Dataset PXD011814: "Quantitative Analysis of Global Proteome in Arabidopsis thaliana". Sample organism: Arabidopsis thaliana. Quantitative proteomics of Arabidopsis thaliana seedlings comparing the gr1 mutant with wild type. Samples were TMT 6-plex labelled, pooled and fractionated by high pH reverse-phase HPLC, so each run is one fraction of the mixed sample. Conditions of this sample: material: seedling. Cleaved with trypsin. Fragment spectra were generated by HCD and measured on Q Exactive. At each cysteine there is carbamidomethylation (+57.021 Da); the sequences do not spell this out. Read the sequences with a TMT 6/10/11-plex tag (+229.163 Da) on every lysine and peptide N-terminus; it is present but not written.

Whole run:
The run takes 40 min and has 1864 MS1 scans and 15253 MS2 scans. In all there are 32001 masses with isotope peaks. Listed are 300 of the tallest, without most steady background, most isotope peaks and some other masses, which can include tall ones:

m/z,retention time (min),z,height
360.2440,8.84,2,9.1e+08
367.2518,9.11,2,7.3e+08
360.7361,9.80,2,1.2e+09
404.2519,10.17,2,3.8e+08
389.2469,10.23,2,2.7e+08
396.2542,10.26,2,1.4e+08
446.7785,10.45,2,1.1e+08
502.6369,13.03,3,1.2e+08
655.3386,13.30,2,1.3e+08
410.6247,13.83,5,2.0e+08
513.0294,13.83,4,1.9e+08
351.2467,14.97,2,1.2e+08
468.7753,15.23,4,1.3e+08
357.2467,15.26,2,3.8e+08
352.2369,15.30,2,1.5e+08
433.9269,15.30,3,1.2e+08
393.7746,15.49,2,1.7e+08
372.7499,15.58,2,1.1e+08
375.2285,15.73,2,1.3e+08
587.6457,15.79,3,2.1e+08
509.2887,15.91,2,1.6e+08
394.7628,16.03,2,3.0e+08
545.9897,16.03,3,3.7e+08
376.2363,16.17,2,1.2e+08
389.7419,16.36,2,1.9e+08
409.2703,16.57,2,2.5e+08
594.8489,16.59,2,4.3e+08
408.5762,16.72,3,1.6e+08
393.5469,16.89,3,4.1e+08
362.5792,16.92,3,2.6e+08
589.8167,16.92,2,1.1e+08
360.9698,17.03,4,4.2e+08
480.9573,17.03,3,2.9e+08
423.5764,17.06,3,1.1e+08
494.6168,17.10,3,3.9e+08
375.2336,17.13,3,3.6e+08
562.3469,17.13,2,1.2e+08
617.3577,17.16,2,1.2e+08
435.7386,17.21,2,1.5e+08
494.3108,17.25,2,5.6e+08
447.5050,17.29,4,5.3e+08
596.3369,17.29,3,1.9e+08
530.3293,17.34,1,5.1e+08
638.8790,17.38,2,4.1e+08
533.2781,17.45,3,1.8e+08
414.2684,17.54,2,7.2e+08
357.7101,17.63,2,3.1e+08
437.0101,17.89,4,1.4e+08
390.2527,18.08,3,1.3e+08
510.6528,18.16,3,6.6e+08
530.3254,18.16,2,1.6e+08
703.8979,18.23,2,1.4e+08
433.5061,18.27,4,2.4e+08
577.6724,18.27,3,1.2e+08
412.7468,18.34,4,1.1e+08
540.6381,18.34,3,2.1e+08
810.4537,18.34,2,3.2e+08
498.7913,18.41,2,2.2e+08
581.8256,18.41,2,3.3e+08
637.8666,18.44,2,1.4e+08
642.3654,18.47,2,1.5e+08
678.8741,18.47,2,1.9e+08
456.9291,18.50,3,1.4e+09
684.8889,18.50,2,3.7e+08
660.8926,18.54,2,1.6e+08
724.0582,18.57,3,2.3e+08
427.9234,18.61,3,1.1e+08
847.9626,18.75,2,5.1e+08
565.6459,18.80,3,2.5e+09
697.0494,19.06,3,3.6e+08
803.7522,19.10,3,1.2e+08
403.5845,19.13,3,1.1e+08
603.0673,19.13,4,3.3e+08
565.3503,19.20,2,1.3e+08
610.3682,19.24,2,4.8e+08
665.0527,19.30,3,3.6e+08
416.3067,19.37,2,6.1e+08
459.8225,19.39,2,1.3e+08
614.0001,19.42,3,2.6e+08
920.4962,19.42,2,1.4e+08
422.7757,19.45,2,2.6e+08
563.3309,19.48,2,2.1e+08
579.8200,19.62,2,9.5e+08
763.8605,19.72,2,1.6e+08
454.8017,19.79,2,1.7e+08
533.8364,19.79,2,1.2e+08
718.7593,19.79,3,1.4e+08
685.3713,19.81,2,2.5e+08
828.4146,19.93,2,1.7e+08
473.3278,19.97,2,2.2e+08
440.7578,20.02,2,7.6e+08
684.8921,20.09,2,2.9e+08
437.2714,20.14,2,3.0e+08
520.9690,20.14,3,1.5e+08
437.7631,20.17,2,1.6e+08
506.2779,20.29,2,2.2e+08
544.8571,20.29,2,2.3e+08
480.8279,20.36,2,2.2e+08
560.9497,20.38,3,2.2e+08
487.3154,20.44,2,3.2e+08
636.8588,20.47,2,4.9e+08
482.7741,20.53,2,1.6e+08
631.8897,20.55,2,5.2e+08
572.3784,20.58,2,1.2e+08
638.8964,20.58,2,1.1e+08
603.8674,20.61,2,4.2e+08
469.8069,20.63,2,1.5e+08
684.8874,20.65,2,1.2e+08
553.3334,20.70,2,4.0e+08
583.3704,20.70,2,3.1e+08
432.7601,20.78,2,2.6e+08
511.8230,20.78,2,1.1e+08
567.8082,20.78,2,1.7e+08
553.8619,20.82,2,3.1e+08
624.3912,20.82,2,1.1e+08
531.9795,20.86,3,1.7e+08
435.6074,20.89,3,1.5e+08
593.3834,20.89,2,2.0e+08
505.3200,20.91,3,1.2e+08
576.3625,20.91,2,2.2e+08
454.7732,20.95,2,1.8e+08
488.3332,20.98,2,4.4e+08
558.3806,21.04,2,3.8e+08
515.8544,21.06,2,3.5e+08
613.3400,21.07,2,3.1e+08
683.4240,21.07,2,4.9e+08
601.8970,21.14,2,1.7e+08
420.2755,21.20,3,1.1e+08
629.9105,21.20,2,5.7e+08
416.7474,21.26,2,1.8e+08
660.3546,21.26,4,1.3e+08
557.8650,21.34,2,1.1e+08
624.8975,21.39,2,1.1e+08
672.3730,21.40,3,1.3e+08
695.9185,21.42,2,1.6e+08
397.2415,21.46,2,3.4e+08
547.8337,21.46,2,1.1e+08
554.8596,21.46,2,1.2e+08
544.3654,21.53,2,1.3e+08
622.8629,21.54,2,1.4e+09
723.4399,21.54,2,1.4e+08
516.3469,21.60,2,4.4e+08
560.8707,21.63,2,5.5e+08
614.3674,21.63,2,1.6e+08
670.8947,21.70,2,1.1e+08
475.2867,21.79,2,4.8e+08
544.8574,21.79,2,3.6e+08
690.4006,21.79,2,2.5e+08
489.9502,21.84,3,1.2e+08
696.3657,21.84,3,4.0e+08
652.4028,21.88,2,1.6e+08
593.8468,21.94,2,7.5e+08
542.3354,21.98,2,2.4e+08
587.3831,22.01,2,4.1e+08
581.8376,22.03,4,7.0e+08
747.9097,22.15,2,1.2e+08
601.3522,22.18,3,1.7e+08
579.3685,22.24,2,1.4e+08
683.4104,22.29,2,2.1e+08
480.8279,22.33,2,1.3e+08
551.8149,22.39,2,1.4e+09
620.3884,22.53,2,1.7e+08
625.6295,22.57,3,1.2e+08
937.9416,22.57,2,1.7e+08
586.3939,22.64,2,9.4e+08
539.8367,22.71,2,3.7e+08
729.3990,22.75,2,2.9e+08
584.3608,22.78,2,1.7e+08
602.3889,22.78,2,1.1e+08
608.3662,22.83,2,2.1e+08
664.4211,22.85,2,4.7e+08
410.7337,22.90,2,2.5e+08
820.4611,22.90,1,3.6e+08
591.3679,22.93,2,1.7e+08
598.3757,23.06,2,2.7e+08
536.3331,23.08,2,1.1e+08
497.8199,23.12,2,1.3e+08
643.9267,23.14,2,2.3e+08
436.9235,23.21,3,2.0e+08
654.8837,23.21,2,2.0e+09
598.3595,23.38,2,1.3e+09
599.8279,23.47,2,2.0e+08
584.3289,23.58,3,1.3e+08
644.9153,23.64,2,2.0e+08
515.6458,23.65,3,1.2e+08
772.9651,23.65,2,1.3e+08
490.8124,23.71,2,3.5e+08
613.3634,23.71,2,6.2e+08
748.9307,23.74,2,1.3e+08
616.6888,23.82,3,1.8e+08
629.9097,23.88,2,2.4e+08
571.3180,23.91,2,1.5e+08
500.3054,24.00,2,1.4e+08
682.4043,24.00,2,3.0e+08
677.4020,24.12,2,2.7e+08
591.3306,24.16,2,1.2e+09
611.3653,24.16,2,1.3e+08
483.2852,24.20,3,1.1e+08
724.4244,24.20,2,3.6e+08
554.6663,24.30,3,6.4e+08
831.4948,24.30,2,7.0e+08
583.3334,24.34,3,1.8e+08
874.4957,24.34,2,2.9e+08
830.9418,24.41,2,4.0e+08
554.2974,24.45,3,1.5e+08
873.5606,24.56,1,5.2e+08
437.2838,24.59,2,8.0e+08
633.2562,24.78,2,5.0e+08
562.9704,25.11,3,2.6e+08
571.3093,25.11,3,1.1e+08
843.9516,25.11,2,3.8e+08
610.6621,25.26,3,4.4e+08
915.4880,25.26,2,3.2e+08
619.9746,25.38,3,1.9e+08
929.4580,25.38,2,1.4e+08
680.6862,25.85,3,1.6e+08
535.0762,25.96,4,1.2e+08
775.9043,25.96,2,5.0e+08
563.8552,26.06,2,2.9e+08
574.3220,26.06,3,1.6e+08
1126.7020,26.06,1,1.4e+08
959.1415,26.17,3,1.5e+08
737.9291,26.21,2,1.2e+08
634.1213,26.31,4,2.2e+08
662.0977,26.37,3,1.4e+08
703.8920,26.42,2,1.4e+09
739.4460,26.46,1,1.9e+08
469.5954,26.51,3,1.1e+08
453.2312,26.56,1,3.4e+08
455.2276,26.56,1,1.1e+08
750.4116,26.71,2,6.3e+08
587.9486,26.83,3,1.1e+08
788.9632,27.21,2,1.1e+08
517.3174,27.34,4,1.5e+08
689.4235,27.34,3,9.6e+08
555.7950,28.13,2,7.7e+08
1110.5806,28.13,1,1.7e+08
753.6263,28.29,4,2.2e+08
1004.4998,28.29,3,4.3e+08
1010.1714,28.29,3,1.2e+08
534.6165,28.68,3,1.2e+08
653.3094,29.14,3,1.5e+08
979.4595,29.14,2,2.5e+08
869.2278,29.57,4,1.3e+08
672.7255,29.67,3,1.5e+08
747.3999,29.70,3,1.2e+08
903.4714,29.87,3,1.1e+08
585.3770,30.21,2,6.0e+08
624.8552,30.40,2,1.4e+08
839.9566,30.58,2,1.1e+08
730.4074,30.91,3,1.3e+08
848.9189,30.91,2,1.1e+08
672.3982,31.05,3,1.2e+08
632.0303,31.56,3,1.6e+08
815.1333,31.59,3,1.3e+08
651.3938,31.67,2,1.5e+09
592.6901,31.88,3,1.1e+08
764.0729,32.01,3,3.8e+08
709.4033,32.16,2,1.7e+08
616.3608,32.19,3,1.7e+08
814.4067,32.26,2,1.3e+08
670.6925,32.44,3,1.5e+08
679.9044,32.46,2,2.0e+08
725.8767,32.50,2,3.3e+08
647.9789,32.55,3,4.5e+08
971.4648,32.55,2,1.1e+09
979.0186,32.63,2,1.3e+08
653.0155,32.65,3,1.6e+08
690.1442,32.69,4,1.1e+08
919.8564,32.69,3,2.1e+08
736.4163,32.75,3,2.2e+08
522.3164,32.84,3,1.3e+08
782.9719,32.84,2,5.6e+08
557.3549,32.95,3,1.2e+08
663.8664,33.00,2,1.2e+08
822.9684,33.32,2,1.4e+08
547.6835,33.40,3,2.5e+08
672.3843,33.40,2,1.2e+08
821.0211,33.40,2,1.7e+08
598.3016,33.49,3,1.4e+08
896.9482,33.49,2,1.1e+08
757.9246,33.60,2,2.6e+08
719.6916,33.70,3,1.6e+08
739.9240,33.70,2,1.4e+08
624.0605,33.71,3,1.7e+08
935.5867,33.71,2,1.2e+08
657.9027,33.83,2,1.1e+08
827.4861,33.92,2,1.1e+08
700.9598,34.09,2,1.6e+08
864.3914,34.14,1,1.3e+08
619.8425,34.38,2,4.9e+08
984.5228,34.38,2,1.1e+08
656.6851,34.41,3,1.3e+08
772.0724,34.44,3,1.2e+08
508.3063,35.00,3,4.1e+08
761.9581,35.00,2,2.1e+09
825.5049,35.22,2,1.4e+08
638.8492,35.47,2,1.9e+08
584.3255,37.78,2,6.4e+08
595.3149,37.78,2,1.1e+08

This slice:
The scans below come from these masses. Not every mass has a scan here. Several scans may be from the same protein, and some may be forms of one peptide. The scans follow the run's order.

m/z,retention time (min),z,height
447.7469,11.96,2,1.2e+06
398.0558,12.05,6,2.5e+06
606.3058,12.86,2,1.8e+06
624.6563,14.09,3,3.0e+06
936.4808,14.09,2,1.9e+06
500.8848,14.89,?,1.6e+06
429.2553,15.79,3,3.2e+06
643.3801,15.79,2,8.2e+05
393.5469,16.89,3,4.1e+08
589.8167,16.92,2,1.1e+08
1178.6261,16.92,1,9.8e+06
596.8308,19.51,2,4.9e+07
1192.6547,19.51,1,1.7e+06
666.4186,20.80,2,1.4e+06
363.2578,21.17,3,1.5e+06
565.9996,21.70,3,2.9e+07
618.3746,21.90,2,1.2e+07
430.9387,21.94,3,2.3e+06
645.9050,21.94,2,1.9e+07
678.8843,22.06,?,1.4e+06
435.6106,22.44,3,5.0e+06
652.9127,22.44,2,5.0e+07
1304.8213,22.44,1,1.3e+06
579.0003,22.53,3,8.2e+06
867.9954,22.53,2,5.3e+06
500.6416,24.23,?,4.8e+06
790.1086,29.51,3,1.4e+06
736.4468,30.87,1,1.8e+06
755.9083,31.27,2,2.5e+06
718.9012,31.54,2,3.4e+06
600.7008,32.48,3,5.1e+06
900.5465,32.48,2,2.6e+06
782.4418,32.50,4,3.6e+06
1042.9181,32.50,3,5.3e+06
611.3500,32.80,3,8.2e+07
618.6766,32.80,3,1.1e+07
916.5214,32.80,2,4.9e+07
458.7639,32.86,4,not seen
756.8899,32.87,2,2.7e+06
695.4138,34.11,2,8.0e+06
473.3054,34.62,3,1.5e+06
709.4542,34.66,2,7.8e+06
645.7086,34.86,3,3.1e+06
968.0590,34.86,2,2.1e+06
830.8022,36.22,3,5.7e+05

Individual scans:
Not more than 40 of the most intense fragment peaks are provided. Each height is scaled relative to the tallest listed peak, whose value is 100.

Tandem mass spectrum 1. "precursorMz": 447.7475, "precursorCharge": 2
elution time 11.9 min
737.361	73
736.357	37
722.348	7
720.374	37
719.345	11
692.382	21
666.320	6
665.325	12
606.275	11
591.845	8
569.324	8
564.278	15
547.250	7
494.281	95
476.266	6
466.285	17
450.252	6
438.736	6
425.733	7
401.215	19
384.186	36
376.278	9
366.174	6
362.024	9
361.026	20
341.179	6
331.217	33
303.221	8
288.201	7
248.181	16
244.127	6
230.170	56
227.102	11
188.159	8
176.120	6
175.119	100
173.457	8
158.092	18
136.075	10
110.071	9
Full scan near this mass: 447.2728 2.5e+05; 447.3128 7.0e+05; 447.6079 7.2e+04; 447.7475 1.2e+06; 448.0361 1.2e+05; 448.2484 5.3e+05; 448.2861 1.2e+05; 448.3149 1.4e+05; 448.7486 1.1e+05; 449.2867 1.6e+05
Peptide: unassigned

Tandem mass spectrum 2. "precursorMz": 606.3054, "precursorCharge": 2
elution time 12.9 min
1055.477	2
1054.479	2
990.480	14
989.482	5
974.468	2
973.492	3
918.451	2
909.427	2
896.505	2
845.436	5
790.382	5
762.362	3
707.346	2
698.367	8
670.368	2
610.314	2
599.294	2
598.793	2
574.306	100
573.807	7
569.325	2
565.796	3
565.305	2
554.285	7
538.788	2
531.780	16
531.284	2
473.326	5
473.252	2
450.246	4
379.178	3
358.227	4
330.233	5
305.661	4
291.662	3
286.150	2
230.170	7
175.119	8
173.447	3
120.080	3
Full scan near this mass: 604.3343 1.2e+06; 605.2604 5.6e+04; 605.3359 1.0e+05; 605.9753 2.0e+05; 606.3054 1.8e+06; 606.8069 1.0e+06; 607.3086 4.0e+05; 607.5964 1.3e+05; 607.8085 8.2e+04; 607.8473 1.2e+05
Peptide: QM(+15.99)QEFQR (90%)
Fragment ions: 574.306 precursor-CH4SO++; 698.367 b4-CH4SO; 175.119 y1; 230.170 cleaved tag; 330.233 a1; 790.382 y6-CH4SO; 845.436 b5-CH4SO; 358.227 b1; 450.246 y3; 762.362 b4; 973.492 b6-CH4SO; 120.080 imm F; 569.325 b3-CH4SO; 286.150 y2-NH3; 909.427 b5; 707.346 y5

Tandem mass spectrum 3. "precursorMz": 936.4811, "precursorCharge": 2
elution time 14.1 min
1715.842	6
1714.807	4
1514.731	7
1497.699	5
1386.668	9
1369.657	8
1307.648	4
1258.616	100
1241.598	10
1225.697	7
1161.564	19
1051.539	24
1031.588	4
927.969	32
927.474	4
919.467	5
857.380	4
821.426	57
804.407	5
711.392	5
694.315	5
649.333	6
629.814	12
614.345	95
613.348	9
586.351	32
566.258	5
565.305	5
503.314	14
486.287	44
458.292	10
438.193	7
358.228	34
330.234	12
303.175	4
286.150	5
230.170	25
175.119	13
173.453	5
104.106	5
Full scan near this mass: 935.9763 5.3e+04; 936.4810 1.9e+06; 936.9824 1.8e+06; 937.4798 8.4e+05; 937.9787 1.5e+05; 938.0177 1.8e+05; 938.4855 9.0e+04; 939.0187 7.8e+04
Peptide: QQQPPQDQQYVQR (99%)
Fragment ions: 1258.616 y10; 614.345 b3; 821.426 y6; 486.287 b2; 358.228 b1; 586.351 a3; 927.969 precursor-NH3++; 230.170 cleaved tag; 1051.539 b7; 1161.564 y9; 175.119 y1; 629.814 y10++; 330.234 a1; 458.292 a2; 1241.598 y10-NH3; 1386.668 y11; 1369.657 y11-NH3; 1514.731 y12; 711.392 b4; 694.315 int. PPQDQQ; 565.305 y4; 804.407 y6-NH3; 286.150 y2-NH3; 1497.699 y12-NH3; 566.258 int. PPQDQ; 1307.648 b9; 303.175 y2; 927.474 precursor-H2O++

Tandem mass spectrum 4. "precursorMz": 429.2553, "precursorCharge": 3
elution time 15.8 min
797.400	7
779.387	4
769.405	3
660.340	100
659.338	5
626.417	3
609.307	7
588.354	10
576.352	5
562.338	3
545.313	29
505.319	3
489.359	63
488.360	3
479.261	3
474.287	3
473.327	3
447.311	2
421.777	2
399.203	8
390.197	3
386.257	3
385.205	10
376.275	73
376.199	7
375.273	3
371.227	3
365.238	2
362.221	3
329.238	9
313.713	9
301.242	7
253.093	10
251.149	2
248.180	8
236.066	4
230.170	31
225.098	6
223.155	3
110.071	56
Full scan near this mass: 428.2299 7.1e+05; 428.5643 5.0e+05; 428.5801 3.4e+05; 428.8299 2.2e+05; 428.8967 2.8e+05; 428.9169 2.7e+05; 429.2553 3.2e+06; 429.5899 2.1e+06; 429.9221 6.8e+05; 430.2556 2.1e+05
Peptide: VTDDHLK (99%)
Fragment ions: 660.340 b4; 376.275 y1; 489.359 y2; 110.071 imm H; 230.170 cleaved tag; 545.313 b3; 253.093 int. DH; 329.238 b1; 313.713 y3++; 399.203 b5++; 301.242 a1; 797.400 b5; 225.098 int. DH-CO; 779.387 b5-H2O; 479.261 y6++; 390.197 b5-H2O++; 371.227 y4++; 223.155 int. HL-CO; 769.405 a5; 626.417 y3; 362.221 y4-H2O++; 251.149 int. HL

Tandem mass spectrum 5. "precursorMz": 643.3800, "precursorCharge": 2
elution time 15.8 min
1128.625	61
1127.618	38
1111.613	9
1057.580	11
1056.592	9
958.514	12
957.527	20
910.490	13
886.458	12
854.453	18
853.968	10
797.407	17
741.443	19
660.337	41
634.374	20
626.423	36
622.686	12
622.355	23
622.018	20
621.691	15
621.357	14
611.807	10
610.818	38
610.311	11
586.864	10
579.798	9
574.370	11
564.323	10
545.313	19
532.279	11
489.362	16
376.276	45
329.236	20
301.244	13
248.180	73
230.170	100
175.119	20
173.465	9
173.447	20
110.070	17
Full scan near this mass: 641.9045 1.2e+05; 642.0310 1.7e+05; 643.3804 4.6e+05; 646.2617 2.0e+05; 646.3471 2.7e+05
Same neutral mass as scan 4, in a different charge state and at about the same time. Shared peaks include that scan's b1, b3, b4, b5, y1, y2 and y3.
Peptide: VTDDHLK (99%)
Fragment ions: 230.170 cleaved tag; 376.276 y1; 660.337 b4; 626.423 y3; 634.374 precursor-H2O++; 957.527 y6; 329.236 b1; 545.313 b3; 741.443 y4; 110.070 imm H; 797.407 b5; 489.362 y2; 910.490 b6; 301.244 a1

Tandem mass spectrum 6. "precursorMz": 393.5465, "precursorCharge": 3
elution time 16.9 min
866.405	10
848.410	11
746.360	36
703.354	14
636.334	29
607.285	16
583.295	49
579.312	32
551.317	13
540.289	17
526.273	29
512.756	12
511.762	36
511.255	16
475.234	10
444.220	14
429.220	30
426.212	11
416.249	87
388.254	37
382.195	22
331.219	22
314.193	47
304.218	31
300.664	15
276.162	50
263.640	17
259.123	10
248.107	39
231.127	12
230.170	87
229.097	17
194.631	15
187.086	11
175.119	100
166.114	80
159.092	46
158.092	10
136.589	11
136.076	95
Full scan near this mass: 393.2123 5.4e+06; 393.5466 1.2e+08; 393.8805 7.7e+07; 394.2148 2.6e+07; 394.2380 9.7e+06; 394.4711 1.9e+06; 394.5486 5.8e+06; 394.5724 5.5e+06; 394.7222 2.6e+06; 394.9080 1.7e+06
Peptide: WYGPDRR (99%)
Fragment ions: 175.119 y1; 136.076 imm Y; 416.249 b1; 230.170 cleaved tag; 166.114 y2++; 583.295 y5-NH3; 314.193 y2-NH3; 159.092 imm W; 388.254 a1; 746.360 y6-NH3; 579.312 b2; 429.220 y3-NH3; 636.334 b3; 526.273 y4-NH3; 382.195 y6++; 331.219 y2; 263.640 y4-NH3++; 300.664 y5++; 551.317 a2; 848.410 b5; 426.212 int. GPDR; 158.092 y1-NH3

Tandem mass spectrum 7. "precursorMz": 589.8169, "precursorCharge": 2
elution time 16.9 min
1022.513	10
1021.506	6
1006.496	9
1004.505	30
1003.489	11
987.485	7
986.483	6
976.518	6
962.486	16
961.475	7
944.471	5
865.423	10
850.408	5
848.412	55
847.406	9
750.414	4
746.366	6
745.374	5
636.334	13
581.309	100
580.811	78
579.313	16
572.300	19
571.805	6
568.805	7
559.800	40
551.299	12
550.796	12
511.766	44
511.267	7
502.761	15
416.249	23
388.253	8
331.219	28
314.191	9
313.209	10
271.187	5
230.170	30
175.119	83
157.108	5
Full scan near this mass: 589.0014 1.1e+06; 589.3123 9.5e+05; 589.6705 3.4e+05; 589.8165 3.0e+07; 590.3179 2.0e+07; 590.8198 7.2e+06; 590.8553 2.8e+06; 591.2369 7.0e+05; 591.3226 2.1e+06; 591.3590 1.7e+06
Same neutral mass as scan 6, at another charge and at about the same time. Shared peaks include that scan's b1, b2, b3, b5, y1 and y2.
Peptide: WYGPDRR (98%)
Fragment ions: 581.309 precursor-NH3++; 175.119 y1; 580.811 precursor-H2O++; 848.412 b5; 230.170 cleaved tag; 1004.505 b6; 331.219 y2; 416.249 b1; 579.313 b2; 502.761 b6++; 636.334 b3; 313.209 y2-H2O; 314.191 y2-NH3; 388.253 a1; 987.485 b6-NH3; 976.518 a6; 157.108 y1-H2O; 745.374 y6-H2O

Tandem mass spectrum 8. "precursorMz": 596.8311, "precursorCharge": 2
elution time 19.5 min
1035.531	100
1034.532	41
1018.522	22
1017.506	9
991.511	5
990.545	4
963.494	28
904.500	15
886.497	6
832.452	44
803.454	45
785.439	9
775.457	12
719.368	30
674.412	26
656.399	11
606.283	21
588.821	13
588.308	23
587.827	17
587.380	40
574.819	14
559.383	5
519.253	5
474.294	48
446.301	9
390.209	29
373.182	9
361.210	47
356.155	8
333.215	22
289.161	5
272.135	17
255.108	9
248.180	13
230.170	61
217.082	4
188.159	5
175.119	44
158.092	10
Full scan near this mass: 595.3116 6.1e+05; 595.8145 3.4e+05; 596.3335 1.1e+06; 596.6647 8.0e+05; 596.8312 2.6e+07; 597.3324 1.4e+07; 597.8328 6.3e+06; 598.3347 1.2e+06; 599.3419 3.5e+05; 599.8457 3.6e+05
Peptide: MIISETNR (99%)
Fragment ions: 230.170 cleaved tag; 474.294 b2; 361.210 b1; 803.454 b5; 175.119 y1; 832.452 y7; 587.380 b3; 719.368 y6; 390.209 y3; 674.412 b4; 333.215 a1; 606.283 y5; 272.135 y2-NH3; 587.827 precursor-H2O++; 904.500 b6; 775.457 a5; 656.399 b4-H2O; 158.092 y1-NH3; 446.301 a2; 785.439 b5-H2O; 373.182 y3-NH3; 886.497 b6-H2O; 289.161 y2; 519.253 y4; 559.383 a3; 217.082 int. SE

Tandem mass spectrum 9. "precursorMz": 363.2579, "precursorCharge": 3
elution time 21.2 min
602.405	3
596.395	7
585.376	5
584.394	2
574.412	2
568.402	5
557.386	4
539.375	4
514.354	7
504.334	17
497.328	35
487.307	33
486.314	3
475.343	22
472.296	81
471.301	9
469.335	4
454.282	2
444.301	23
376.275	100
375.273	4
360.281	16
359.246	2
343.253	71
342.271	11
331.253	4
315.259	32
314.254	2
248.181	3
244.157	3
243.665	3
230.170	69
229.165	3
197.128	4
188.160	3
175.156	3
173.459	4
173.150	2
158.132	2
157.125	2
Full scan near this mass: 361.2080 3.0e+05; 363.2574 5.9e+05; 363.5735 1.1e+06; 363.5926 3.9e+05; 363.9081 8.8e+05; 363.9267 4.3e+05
Peptide: unassigned

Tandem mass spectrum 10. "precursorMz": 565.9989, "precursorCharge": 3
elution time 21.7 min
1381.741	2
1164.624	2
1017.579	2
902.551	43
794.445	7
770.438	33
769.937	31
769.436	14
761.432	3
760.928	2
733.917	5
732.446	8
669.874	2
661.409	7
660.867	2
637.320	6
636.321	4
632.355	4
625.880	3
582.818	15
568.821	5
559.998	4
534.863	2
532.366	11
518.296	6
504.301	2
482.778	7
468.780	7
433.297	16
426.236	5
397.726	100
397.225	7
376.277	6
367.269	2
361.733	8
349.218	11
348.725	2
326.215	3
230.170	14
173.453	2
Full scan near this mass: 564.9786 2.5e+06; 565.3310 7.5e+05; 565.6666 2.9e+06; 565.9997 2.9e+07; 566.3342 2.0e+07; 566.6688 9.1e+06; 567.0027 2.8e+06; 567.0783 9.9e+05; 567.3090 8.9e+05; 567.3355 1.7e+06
Peptide: not identified

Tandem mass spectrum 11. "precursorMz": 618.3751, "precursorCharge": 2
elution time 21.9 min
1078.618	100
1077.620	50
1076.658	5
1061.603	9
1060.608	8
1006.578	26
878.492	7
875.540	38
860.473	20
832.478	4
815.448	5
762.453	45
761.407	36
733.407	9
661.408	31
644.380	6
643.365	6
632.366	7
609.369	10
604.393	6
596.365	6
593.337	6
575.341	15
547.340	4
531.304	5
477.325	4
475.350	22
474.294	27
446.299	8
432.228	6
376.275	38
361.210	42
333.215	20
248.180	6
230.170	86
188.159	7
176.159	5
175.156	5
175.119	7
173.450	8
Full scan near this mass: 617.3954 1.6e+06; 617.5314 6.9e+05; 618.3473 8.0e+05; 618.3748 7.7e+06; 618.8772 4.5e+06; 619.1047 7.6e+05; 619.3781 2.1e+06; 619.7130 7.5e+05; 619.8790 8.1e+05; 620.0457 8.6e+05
Peptide: MLTGEVK (99%)
Fragment ions: 230.170 cleaved tag; 762.453 y5; 361.210 b1; 376.275 y1; 875.540 y6; 761.407 b5; 661.408 y4; 474.294 b2; 333.215 a1; 860.473 b6; 575.341 b3; 609.369 precursor-H2O++; 733.407 a5; 446.299 a2; 632.366 b4; 644.380 y4-NH3; 832.478 a6

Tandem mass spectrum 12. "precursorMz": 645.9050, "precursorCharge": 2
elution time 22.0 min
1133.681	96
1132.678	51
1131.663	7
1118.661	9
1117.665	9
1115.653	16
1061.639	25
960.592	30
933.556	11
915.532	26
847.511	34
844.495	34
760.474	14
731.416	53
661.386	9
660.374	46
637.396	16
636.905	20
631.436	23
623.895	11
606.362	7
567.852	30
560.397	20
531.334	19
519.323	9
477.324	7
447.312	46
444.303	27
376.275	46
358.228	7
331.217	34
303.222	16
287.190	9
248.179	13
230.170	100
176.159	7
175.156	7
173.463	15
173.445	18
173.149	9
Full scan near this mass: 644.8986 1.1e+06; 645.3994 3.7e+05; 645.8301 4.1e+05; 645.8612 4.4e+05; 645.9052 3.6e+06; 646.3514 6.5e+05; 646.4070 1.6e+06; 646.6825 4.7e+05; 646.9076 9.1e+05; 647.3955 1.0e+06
Peptide: TLSEAIAK (99%)
Fragment ions: 230.170 cleaved tag; 731.416 b5; 447.312 y2; 376.275 y1; 660.374 b4; 331.217 b1; 844.495 b6; 847.511 y6; 960.592 y7; 444.303 b2; 915.532 b7; 631.436 y4; 636.905 precursor-H2O++; 560.397 y3; 531.334 b3; 637.396 precursor-NH3++; 303.222 a1; 760.474 y5

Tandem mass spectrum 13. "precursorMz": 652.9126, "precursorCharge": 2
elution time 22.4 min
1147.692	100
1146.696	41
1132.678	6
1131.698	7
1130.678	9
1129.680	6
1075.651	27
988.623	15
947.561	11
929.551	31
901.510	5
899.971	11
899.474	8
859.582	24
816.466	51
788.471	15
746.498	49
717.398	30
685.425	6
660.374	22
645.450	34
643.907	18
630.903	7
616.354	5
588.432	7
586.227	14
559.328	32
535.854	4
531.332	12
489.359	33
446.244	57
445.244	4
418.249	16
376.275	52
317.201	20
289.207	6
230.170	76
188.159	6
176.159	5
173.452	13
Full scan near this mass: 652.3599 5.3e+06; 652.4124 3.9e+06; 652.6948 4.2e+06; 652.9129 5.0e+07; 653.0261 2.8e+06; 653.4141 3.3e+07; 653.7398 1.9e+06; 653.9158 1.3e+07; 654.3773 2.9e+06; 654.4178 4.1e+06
Peptide: SEITGVIK (99%)
Fragment ions: 230.170 cleaved tag; 446.244 b2; 376.275 y1; 816.466 b6; 746.498 y5; 645.450 y4; 489.359 y2; 559.328 b3; 929.551 b7; 717.398 b5; 859.582 y6; 660.374 b4; 317.201 b1; 643.907 precursor-H2O++; 418.249 a2; 988.623 y7; 788.471 a6; 531.332 a3; 588.432 y3; 289.207 a1

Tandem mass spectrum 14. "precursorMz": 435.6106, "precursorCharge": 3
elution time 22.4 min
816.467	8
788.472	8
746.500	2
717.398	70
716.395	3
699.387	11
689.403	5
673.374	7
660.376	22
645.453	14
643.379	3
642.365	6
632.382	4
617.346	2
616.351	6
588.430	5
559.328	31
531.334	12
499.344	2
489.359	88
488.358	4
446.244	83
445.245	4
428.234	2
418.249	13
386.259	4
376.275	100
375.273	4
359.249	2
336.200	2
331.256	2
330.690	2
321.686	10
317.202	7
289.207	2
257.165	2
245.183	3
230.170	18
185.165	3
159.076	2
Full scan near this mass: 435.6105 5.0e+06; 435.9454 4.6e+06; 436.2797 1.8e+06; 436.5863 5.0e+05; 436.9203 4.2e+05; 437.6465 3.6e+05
Same neutral mass as scan 13, at another charge and at about the same time. Recurring here: scan 13's b4, b5, b6, y1, y2, y3, y4 and y5.
Peptide: SEITGVIK (99%)
Fragment ions: 376.275 y1; 489.359 y2; 446.244 b2; 717.398 b5; 559.328 b3; 660.376 b4; 230.170 cleaved tag; 645.453 y4; 418.249 a2; 531.334 a3; 699.387 b5-H2O; 816.467 b6; 788.472 a6; 317.202 b1; 642.365 b4-H2O; 588.430 y3; 689.403 a5; 632.382 a4; 245.183 y2++; 746.500 y5; 159.076 int. TG; 428.234 b2-H2O; 359.249 y1-NH3; 289.207 a1

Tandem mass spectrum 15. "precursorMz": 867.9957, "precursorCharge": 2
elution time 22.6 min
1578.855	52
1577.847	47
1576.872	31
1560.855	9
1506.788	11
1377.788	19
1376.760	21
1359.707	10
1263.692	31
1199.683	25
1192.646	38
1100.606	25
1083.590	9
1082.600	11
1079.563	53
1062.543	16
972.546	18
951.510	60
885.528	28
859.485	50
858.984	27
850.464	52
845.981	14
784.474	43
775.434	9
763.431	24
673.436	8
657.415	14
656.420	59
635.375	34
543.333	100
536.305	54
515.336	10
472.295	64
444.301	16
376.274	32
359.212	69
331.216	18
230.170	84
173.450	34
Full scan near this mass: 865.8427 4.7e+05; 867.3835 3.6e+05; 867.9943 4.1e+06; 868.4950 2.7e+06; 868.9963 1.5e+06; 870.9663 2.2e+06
Peptide: ELALQTSQVCK (99%)
Fragment ions: 543.333 b3; 230.170 cleaved tag; 359.212 b1; 472.295 b2; 951.510 y6; 656.420 b4; 536.305 y2; 1079.563 y7; 850.464 y5; 859.485 precursor-NH3++; 784.474 b5; 1192.646 y8; 635.375 y3; 376.274 y1; 1263.692 y9; 885.528 b6; 858.984 precursor-H2O++; 1199.683 b9; 1100.606 b8; 763.431 y4; 1376.760 y10; 972.546 b7; 331.216 a1; 444.301 a2; 1062.543 y7-NH3; 1082.600 b8-H2O; 515.336 a3; 1359.707 b10; 1083.590 b8-NH3

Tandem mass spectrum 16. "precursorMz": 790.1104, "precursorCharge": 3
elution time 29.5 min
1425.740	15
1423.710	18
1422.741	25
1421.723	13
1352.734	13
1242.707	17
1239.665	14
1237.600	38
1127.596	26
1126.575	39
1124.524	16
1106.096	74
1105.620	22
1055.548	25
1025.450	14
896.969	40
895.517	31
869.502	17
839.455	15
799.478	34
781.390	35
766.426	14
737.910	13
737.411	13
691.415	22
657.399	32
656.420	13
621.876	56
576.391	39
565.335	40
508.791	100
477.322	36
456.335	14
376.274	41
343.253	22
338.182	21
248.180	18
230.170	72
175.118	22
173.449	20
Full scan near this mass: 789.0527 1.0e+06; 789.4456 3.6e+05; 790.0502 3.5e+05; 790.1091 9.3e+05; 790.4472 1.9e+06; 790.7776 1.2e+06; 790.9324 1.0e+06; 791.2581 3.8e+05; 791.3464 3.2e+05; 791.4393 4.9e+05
Peptide: ENAKDIIACGFDVTK (99%)
Fragment ions: 508.791 b5++; 230.170 cleaved tag; 621.876 b7++; 376.274 y1; 565.335 b6++; 896.969 b12++; 1126.575 y8; 576.391 y3; 477.322 y2; 657.399 b8++; 895.517 y6; 1055.548 y7; 691.415 y4; 839.455 b11++; 1239.665 y9; 737.910 b9++ isotope; 1352.734 y10; 737.411 b9++

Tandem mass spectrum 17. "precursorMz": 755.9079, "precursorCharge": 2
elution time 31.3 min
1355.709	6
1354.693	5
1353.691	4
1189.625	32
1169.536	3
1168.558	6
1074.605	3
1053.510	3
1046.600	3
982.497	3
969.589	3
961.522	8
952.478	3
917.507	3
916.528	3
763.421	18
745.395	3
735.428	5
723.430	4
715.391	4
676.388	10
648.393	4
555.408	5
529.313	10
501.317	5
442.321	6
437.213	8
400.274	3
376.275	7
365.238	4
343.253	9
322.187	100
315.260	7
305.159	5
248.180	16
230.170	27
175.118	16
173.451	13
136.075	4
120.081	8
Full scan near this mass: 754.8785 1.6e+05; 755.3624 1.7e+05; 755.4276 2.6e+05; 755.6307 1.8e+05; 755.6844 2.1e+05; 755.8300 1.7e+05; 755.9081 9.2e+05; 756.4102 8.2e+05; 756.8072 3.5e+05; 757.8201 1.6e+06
Peptide: LGEFSPTIN(+0.98)FR (99%)
Fragment ions: 322.187 y2; 1189.625 b9; 230.170 cleaved tag; 763.421 b5; 175.118 y1; 529.313 b3; 676.388 b4; 343.253 b1; 961.522 b7; 120.081 imm F; 437.213 y3; 315.260 a1; 1168.558 y10; 305.159 y2-NH3; 501.317 a3; 648.393 a4; 1046.600 a8; 1074.605 b8; 982.497 y8; 400.274 b2

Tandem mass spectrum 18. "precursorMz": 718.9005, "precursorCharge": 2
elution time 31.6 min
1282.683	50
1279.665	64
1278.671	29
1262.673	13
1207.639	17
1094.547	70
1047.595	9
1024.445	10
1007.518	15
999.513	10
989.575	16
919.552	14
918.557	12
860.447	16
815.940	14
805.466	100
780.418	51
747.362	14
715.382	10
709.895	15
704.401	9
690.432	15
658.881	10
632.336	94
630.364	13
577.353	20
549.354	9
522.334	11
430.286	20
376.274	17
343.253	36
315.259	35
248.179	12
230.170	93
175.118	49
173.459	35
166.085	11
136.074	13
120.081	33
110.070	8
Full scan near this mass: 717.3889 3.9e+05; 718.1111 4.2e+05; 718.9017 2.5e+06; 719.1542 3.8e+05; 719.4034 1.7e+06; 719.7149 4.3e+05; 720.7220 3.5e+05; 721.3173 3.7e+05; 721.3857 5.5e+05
Peptide: ISFIDLAGSER (70%) / LSFIDLAGSER (30%)
The I/L forms fit the peaks equally well.
Fragment ions for the first candidate: 805.466 b5; 632.336 y6; 230.170 cleaved tag; 1094.547 y10; 175.118 y1; 343.253 b1; 315.259 a1; 120.081 imm F; 430.286 b2; 577.353 b3; 989.575 b7; 860.447 y8; 709.895 precursor-H2O++; 690.432 b4; 1007.518 y9; 747.362 y7; 1262.673 b10; 918.557 b6; 549.354 a3

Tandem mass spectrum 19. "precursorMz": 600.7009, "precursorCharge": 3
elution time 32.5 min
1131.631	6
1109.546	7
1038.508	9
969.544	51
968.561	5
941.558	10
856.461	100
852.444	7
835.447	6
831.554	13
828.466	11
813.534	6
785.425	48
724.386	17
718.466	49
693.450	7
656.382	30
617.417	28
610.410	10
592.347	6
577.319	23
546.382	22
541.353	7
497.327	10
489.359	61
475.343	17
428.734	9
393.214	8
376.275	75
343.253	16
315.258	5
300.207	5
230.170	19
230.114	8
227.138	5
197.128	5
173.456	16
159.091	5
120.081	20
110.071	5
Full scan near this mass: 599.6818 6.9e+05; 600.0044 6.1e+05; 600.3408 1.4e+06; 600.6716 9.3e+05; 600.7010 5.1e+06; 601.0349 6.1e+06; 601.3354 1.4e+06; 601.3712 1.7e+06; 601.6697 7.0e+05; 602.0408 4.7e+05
Peptide: LPTDEALLTQLK (99%)
Fragment ions: 856.461 b6; 376.275 y1; 489.359 y2; 969.544 b7; 718.466 y4; 785.425 b5; 656.382 b4; 617.417 y3; 230.170 cleaved tag; 343.253 b1; 831.554 y5; 828.466 a6; 230.114 int. TQ; 541.353 b3; 813.534 y5-H2O; 315.258 a1

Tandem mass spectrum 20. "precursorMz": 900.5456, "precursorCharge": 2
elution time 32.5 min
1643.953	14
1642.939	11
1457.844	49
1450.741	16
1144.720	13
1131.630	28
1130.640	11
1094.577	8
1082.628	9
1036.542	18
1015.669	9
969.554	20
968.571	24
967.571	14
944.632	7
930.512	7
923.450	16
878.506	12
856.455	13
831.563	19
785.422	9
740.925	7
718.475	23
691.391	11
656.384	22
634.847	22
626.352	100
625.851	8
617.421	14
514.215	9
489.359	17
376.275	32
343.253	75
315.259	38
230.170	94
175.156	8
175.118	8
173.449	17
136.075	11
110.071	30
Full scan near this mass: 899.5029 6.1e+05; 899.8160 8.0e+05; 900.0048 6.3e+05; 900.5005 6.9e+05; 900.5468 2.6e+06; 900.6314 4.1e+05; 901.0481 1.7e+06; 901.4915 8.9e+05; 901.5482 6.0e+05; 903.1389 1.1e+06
The same neutral mass as scan 19, in a different charge state and at about the same time. Shared peaks include scan 19's b5, b6, b7, y1, y2, y3, y4 and y5.
Peptide: LPTDEALLTQLK (99%)
Fragment ions: 230.170 cleaved tag; 343.253 b1; 1457.844 y11; 315.259 a1; 376.275 y1; 718.475 y4; 656.384 b4; 969.554 b7; 831.563 y5; 489.359 y2; 617.421 y3; 1144.720 y8; 856.455 b6; 1015.669 y7; 785.422 b5; 514.215 int. PTDEA; 1082.628 b8; 944.632 y6

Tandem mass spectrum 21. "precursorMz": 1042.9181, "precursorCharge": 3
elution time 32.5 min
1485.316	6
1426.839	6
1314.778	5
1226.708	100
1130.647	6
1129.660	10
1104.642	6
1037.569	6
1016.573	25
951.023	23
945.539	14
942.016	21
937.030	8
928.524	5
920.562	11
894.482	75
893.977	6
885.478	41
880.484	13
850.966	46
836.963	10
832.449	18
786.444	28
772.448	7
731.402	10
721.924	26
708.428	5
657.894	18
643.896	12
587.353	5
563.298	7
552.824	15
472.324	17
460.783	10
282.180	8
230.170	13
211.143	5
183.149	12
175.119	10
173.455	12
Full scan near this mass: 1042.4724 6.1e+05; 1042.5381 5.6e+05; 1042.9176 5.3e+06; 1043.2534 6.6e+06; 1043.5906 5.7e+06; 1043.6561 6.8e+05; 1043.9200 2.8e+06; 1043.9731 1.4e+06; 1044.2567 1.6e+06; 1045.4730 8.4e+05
Peptide: GFEKPSPIQEESIPIALTGSDILAR (99%)
Fragment ions: 1226.708 y12; 894.482 b12++; 850.966 b11++; 885.478 b12-H2O++; 786.444 b10++; 721.924 b9++; 1016.573 y10; 951.023 b13++; 942.016 b13-H2O++; 657.894 b8++; 832.449 y8; 472.324 y4; 552.824 b6++; 945.539 y9; 230.170 cleaved tag; 183.149 int. PI-CO; 920.562 b4; 175.119 y1; 1129.660 y11; 731.402 y7; 460.783 b4++; 282.180 int. PIA; 563.298 b3; 1104.642 b6; 211.143 int. PI; 587.353 y5; 1314.778 b8

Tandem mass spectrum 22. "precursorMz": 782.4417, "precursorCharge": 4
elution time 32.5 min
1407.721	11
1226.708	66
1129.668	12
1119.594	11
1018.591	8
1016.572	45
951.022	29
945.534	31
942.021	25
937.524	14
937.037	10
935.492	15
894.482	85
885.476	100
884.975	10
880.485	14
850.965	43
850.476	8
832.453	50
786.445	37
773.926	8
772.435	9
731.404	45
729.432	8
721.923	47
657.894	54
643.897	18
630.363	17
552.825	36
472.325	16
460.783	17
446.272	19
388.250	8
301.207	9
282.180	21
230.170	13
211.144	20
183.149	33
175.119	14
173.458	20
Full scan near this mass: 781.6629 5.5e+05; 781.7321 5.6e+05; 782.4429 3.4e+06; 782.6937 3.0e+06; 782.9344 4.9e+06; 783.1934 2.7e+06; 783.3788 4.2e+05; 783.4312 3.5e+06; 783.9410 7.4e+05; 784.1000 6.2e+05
Same neutral mass as scan 21, at another charge and at about the same time. Recurring here: that scan's b13++, y1, y4, y7, y8, y9, y10 and y12.
Peptide: GFEKPSPIQEESIPIALTGSDILAR (99%)
Fragment ions: 885.476 b12-H2O++; 894.482 b12++; 1226.708 y12; 657.894 b8++; 832.453 y8; 721.923 b9++; 1016.572 y10; 731.404 y7; 850.965 b11++; 786.445 b10++; 552.825 b6++; 183.149 int. PI-CO; 945.534 y9; 951.022 b13++; 942.021 b13-H2O++; 282.180 int. PIA; 211.144 int. PI; 460.783 b4++; 472.325 y4; 175.119 y1; 230.170 cleaved tag

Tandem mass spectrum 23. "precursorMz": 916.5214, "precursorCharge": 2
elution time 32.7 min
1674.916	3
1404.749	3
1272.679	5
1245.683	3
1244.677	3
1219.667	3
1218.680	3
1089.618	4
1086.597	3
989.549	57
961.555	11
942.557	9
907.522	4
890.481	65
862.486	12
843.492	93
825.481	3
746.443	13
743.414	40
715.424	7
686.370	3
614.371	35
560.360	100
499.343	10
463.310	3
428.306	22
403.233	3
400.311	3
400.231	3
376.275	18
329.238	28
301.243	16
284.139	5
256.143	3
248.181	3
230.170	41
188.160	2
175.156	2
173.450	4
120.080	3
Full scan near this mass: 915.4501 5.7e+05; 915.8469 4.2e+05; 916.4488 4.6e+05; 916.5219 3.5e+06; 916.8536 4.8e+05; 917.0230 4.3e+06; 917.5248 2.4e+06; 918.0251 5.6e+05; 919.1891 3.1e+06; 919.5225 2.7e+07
Peptide: VVADEFVPWPSK (99%)
Fragment ions: 560.360 y3; 843.492 y5; 890.481 b6; 989.549 b7; 230.170 cleaved tag; 743.414 b5; 614.371 b4; 329.238 b1; 428.306 b2; 376.275 y1; 301.243 a1; 746.443 y4; 862.486 a6; 961.555 a7; 499.343 b3; 942.557 y6; 284.139 int. PW; 1272.679 b9; 1089.618 y7; 907.522 precursor-H2O++; 463.310 y2; 1218.680 y8; 1086.597 b8; 400.311 a2; 256.143 int. PW-CO; 120.080 imm F; 825.481 y5-H2O

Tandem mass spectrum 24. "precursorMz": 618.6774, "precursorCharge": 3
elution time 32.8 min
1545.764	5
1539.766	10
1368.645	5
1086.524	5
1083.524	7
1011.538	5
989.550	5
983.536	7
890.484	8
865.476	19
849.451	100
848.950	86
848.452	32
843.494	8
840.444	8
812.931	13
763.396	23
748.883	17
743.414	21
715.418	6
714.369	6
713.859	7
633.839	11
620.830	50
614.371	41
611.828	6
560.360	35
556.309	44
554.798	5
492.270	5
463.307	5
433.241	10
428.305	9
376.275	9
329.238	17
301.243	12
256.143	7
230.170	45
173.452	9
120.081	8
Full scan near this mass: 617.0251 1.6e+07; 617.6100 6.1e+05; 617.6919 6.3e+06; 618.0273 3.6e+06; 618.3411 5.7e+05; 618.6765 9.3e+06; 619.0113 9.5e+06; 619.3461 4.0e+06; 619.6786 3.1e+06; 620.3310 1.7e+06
Peptide: none found

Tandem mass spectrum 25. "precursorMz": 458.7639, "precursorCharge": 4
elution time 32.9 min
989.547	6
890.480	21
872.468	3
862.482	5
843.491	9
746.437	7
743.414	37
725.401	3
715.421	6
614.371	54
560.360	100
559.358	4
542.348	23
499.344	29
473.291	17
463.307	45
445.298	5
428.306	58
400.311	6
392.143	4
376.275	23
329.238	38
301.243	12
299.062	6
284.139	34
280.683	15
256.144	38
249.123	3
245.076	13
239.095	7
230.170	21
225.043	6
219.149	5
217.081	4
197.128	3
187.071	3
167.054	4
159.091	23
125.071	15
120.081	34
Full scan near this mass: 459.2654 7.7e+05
The same neutral mass as scan 23, at another charge and at about the same time. Shared peaks include scan 23's b5, b6, b7, y1, y2, y3, y4 and y5.
Peptide: VVADEFVPWPSK (99%)
Fragment ions: 560.360 y3; 428.306 b2; 614.371 b4; 463.307 y2; 329.238 b1; 256.144 int. PW-CO; 743.414 b5; 284.139 int. PW; 120.081 imm F; 499.344 b3; 542.348 y3-H2O; 159.091 imm W; 376.275 y1; 230.170 cleaved tag; 890.480 b6; 280.683 y3++; 245.076 int. DE; 301.243 a1; 843.491 y5; 746.437 y4; 400.311 a2; 715.421 a5; 989.547 b7; 445.298 y2-H2O; 862.482 a6; 217.081 int. DE-CO; 392.143 int. DEF; 187.071 int. AD; 725.401 b5-H2O; 872.468 b6-H2O; 197.128 int. VP

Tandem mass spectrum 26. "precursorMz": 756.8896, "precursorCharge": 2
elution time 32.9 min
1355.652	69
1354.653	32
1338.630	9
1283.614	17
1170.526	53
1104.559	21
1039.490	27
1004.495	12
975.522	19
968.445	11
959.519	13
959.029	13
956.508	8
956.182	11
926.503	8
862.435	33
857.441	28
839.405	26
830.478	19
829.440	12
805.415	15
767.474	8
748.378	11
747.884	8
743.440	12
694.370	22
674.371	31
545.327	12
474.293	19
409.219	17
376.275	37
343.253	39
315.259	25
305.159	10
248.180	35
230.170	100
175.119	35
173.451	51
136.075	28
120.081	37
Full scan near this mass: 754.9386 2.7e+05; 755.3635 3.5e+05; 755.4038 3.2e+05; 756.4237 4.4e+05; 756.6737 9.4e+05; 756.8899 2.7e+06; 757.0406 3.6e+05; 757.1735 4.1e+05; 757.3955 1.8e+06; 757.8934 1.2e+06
Peptide: LMAEMGLESFR (99%)
Fragment ions: 230.170 cleaved tag; 1170.526 y10; 343.253 b1; 120.081 imm F; 175.119 y1; 862.435 b6; 674.371 b4; 1039.490 y9; 839.405 y7; 315.259 a1; 1104.559 b8; 474.293 b2; 975.522 b7; 409.219 y3; 805.415 b5; 545.327 b3; 968.445 y8; 748.378 precursor-NH3++; 305.159 y2-NH3; 747.884 precursor-H2O++

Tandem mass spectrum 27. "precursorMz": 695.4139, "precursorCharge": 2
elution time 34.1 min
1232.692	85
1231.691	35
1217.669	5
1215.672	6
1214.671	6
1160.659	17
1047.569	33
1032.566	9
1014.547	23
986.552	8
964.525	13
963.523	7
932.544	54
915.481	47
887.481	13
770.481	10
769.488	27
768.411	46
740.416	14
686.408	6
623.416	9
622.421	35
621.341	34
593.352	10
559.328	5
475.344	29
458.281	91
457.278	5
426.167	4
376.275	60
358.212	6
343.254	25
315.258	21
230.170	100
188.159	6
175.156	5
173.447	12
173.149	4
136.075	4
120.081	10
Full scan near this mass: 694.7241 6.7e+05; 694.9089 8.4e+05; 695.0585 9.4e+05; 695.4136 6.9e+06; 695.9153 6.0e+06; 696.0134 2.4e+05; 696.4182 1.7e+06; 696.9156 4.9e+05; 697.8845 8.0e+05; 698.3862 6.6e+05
Peptide: LDYFFVK (99%)
Fragment ions: 230.170 cleaved tag; 458.281 b2; 376.275 y1; 932.544 y5; 915.481 b5; 768.411 b4; 621.341 b3; 1047.569 y6; 475.344 y2; 343.254 b1; 1014.547 b6; 315.258 a1; 740.416 a4; 887.481 a5; 120.081 imm F; 593.352 a3; 986.552 a6; 686.408 precursor-H2O++; 136.075 imm Y; 426.167 int. DYF

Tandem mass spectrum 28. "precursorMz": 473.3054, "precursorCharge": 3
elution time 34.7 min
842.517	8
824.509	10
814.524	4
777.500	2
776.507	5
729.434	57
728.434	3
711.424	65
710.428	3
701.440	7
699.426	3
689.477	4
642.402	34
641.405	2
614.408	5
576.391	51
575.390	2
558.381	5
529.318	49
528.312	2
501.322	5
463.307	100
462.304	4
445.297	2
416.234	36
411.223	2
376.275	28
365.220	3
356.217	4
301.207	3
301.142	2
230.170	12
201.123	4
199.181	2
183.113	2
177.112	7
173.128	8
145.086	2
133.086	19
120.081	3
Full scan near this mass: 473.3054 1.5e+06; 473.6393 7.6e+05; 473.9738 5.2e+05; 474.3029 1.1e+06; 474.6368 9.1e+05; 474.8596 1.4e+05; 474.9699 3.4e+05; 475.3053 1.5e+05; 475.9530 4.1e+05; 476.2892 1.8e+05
Peptide: ADLLSILSK (99%)
Fragment ions: 463.307 y2; 711.424 b5-H2O; 729.434 b5; 576.391 y3; 529.318 b3; 416.234 b2; 642.402 b4; 376.275 y1; 230.170 cleaved tag; 824.509 b6-H2O; 173.128 int. LS-CO; 842.517 b6; 701.440 a5; 776.507 y5; 501.322 a3; 558.381 y3-H2O; 614.408 a4; 689.477 y4; 814.524 a6; 201.123 int. LS; 301.207 b1; 183.113 int. LS-H2O; 445.297 y6++

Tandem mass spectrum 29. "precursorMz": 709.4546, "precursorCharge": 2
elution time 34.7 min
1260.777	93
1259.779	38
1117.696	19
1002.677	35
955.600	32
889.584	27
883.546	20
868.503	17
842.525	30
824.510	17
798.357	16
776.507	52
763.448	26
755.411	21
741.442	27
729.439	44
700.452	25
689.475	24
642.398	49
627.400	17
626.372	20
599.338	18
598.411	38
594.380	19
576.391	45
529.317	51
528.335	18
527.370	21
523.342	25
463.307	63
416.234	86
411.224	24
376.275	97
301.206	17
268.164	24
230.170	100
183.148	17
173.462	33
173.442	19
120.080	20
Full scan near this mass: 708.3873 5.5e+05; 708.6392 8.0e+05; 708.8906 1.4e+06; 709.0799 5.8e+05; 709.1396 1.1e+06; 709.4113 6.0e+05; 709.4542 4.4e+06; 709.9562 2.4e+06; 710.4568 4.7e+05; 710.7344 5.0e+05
Same neutral mass as scan 28, at another charge and at about the same time. Shared peaks include scan 28's b4, b5, b6, y1, y2, y3, y4 and y5.
Peptide: ADLLSILSK (99%)
Fragment ions: 230.170 cleaved tag; 376.275 y1; 416.234 b2; 463.307 y2; 776.507 y5; 529.317 b3; 642.398 b4; 576.391 y3; 729.439 b5; 1002.677 y7; 955.600 b7; 842.525 b6; 889.584 y6; 700.452 precursor-H2O++; 689.475 y4; 1117.696 y8; 301.206 b1; 824.510 b6-H2O

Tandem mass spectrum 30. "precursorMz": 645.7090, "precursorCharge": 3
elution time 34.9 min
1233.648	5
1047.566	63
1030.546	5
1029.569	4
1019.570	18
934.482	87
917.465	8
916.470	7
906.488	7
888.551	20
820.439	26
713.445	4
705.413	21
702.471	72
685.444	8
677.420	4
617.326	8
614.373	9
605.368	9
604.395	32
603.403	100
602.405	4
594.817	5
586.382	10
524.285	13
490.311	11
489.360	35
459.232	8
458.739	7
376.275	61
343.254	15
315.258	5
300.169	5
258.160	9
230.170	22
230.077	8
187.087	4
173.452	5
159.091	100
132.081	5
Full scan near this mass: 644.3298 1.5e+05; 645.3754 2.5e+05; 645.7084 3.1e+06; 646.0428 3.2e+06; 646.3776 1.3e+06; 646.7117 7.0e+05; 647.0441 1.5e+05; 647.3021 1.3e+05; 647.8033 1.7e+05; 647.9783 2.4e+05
Peptide: IFNTN(+0.98)NLWVNLK (95%)
Fragment ions: 159.091 imm W; 603.403 y3; 934.482 b6; 702.471 y4; 1047.566 b7; 376.275 y1; 489.360 y2; 820.439 b5; 230.170 cleaved tag; 705.413 b4; 888.551 y5; 1019.570 a7; 343.254 b1; 685.444 y4-NH3; 917.465 b6-H2O isotope; 230.077 int. N(+0.98)N; 906.488 a6; 916.470 b6-H2O; 315.258 a1; 300.169 int. LW; 1030.546 b7-NH3; 1233.648 b8; 677.420 a4

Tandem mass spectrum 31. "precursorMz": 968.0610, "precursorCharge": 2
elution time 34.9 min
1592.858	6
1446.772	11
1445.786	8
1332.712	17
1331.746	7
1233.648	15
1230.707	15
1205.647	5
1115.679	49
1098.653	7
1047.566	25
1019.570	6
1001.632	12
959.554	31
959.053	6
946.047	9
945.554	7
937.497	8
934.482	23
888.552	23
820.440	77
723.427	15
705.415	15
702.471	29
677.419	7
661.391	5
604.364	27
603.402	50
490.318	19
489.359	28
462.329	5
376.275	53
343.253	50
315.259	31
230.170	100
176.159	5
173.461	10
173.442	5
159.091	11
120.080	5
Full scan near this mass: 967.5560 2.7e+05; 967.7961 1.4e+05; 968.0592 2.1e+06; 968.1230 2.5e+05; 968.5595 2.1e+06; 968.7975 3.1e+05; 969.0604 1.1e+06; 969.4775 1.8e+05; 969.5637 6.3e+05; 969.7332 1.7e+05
The same neutral mass as scan 30, in a different charge state and at about the same time. Shared peaks include that scan's b6, b7, b8, y1, y2, y3, y4 and y5.
Peptide: IFNTN(+0.98)NLWVNLK (99%)
Fragment ions: 230.170 cleaved tag; 820.440 b5; 376.275 y1; 343.253 b1; 603.402 y3; 1115.679 y7; 315.259 a1; 702.471 y4; 489.359 y2; 604.364 b3; 1047.566 b7; 934.482 b6; 888.552 y5; 490.318 b2; 1332.712 b9; 705.415 b4; 1233.648 b8; 1230.707 y8; 1001.632 y6; 159.091 imm W; 1445.786 y10; 677.419 a4; 1331.746 y9; 1098.653 y7-NH3; 1019.570 a7; 959.053 precursor-H2O++; 1592.858 y11; 1205.647 a8; 462.329 a2; 120.080 imm F

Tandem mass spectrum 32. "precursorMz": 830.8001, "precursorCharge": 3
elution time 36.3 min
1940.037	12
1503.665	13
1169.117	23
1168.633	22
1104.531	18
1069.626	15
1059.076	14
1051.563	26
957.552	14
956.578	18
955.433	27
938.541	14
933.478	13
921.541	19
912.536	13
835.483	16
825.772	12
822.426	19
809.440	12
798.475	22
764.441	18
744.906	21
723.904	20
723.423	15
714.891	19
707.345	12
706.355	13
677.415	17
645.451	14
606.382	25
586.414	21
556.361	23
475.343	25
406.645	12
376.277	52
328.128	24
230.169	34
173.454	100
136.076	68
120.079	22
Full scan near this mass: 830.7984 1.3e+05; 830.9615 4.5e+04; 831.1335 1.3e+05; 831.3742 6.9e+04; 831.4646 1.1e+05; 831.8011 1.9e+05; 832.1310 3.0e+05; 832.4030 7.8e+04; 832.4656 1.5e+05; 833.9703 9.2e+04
Peptide: NIVLEGTLEQISEASAMVK (99%)
Fragment ions: 376.277 y1; 230.169 cleaved tag; 1051.563 y8; 475.343 y2; 606.382 y3; 556.361 b3; 798.475 b5; 764.441 y5; 956.578 b7; 677.415 y4; 835.483 y6; 1069.626 b8; 938.541 b7-H2O; 809.440 y13-H2O++

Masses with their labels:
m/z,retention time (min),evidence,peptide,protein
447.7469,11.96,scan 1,unknown,-
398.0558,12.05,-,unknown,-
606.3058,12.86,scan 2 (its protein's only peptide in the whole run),QM(+15.99)QEFQR,hypothetical protein (A0A7G2FJQ5) (rests on one peptide)
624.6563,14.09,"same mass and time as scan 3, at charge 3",QQQPPQDQQYVQR,RH12
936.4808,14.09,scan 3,QQQPPQDQQYVQR,RH12
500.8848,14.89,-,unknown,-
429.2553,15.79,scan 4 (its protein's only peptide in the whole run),VTDDHLK,CYP71B5 (or a close relative) (rests on one peptide)
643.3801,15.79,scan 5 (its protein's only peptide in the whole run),VTDDHLK,CYP71B5 (or a close relative) (rests on one peptide)
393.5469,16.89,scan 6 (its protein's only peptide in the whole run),WYGPDRR,LHCB5 (rests on one peptide)
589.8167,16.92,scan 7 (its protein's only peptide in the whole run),WYGPDRR,LHCB5 (rests on one peptide)
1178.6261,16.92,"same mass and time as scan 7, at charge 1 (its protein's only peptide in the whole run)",WYGPDRR,LHCB5 (rests on one peptide)
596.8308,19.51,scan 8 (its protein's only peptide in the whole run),MIISETNR,RPS10B (rests on one peptide)
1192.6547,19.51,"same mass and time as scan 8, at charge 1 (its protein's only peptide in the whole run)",MIISETNR,RPS10B (rests on one peptide)
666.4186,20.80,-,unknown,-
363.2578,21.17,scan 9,unknown,-
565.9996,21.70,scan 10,unknown,-
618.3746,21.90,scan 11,MLTGEVK,At3g04600
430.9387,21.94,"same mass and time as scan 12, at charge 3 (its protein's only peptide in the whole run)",TLSEAIAK,PMDH1 (rests on one peptide)
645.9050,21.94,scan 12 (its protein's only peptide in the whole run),TLSEAIAK,PMDH1 (rests on one peptide)
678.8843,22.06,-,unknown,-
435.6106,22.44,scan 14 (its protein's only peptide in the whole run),SEITGVIK,UP3 (rests on one peptide)
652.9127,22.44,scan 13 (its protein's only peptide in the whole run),SEITGVIK,UP3 (rests on one peptide)
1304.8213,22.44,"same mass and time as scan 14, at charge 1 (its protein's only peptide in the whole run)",SEITGVIK,UP3 (rests on one peptide)
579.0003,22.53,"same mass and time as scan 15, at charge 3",ELALQTSQVCK,RH12 (or a close relative)
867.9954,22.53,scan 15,ELALQTSQVCK,RH12 (or a close relative)
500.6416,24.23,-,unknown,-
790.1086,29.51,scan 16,ENAKDIIACGFDVTK,At3g04600
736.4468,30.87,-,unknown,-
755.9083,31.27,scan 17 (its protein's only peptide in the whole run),LGEFSPTIN(+0.98)FR,rps19 (rests on one peptide)
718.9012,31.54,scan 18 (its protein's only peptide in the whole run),ISFIDLAGSER (I or L uncertain),KIN13A (or a close relative) (rests on one peptide)
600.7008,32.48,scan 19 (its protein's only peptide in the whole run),LPTDEALLTQLK,ELF5A-3 (rests on one peptide)
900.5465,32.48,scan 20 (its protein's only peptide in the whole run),LPTDEALLTQLK,ELF5A-3 (rests on one peptide)
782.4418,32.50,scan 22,GFEKPSPIQEESIPIALTGSDILAR,RH12 (or a close relative)
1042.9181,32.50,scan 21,GFEKPSPIQEESIPIALTGSDILAR,RH12 (or a close relative)
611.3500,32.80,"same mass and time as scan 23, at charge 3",VVADEFVPWPSK,UGP1 (or a close relative)
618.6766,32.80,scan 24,unknown,-
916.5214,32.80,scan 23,VVADEFVPWPSK,UGP1 (or a close relative)
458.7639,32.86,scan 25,VVADEFVPWPSK,UGP1 (or a close relative)
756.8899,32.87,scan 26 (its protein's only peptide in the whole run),LMAEMGLESFR,BGLU7 (or a close relative) (rests on one peptide)
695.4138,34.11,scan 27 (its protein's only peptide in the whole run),LDYFFVK,At3g01660 (Q9SS89) (rests on one peptide)
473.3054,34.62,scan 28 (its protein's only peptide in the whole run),ADLLSILSK,Malonyl-CoA decarboxylase family protein (A0A178UST6) (rests on one peptide)
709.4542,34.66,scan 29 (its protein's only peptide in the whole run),ADLLSILSK,Malonyl-CoA decarboxylase family protein (A0A178UST6) (rests on one peptide)
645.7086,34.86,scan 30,IFNTN(+0.98)NLWVNLK,UGP1 (or a close relative)
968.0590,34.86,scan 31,IFNTN(+0.98)NLWVNLK,UGP1 (or a close relative)
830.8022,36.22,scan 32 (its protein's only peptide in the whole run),NIVLEGTLEQISEASAMVK,At3g12130 (rests on one peptide)

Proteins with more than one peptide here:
- Scans 3, 15, 21 and 22: 3 peptides of DEAD-box ATP-dependent RNA helicase 12 (RH12, Q9M2E0). These scans cover residues 30-42, 143-167 and 203-213 of its 498 residues. 2 of the peptides could also come from a close relative.
- Scans 11 and 16: 2 peptides of Tryptophan--tRNA ligase, cytoplasmic (At3g04600, Q9SR15). These scans cover residues 150-164 and 356-362 of its 402 residues.
- Scans 23, 25, 30 and 31: 2 peptides of UTP--glucose-1-phosphate uridylyltransferase 1 (UGP1, P57751). These scans cover residues 169-180 and 292-303 of its 470 residues. Each could also come from a close relative.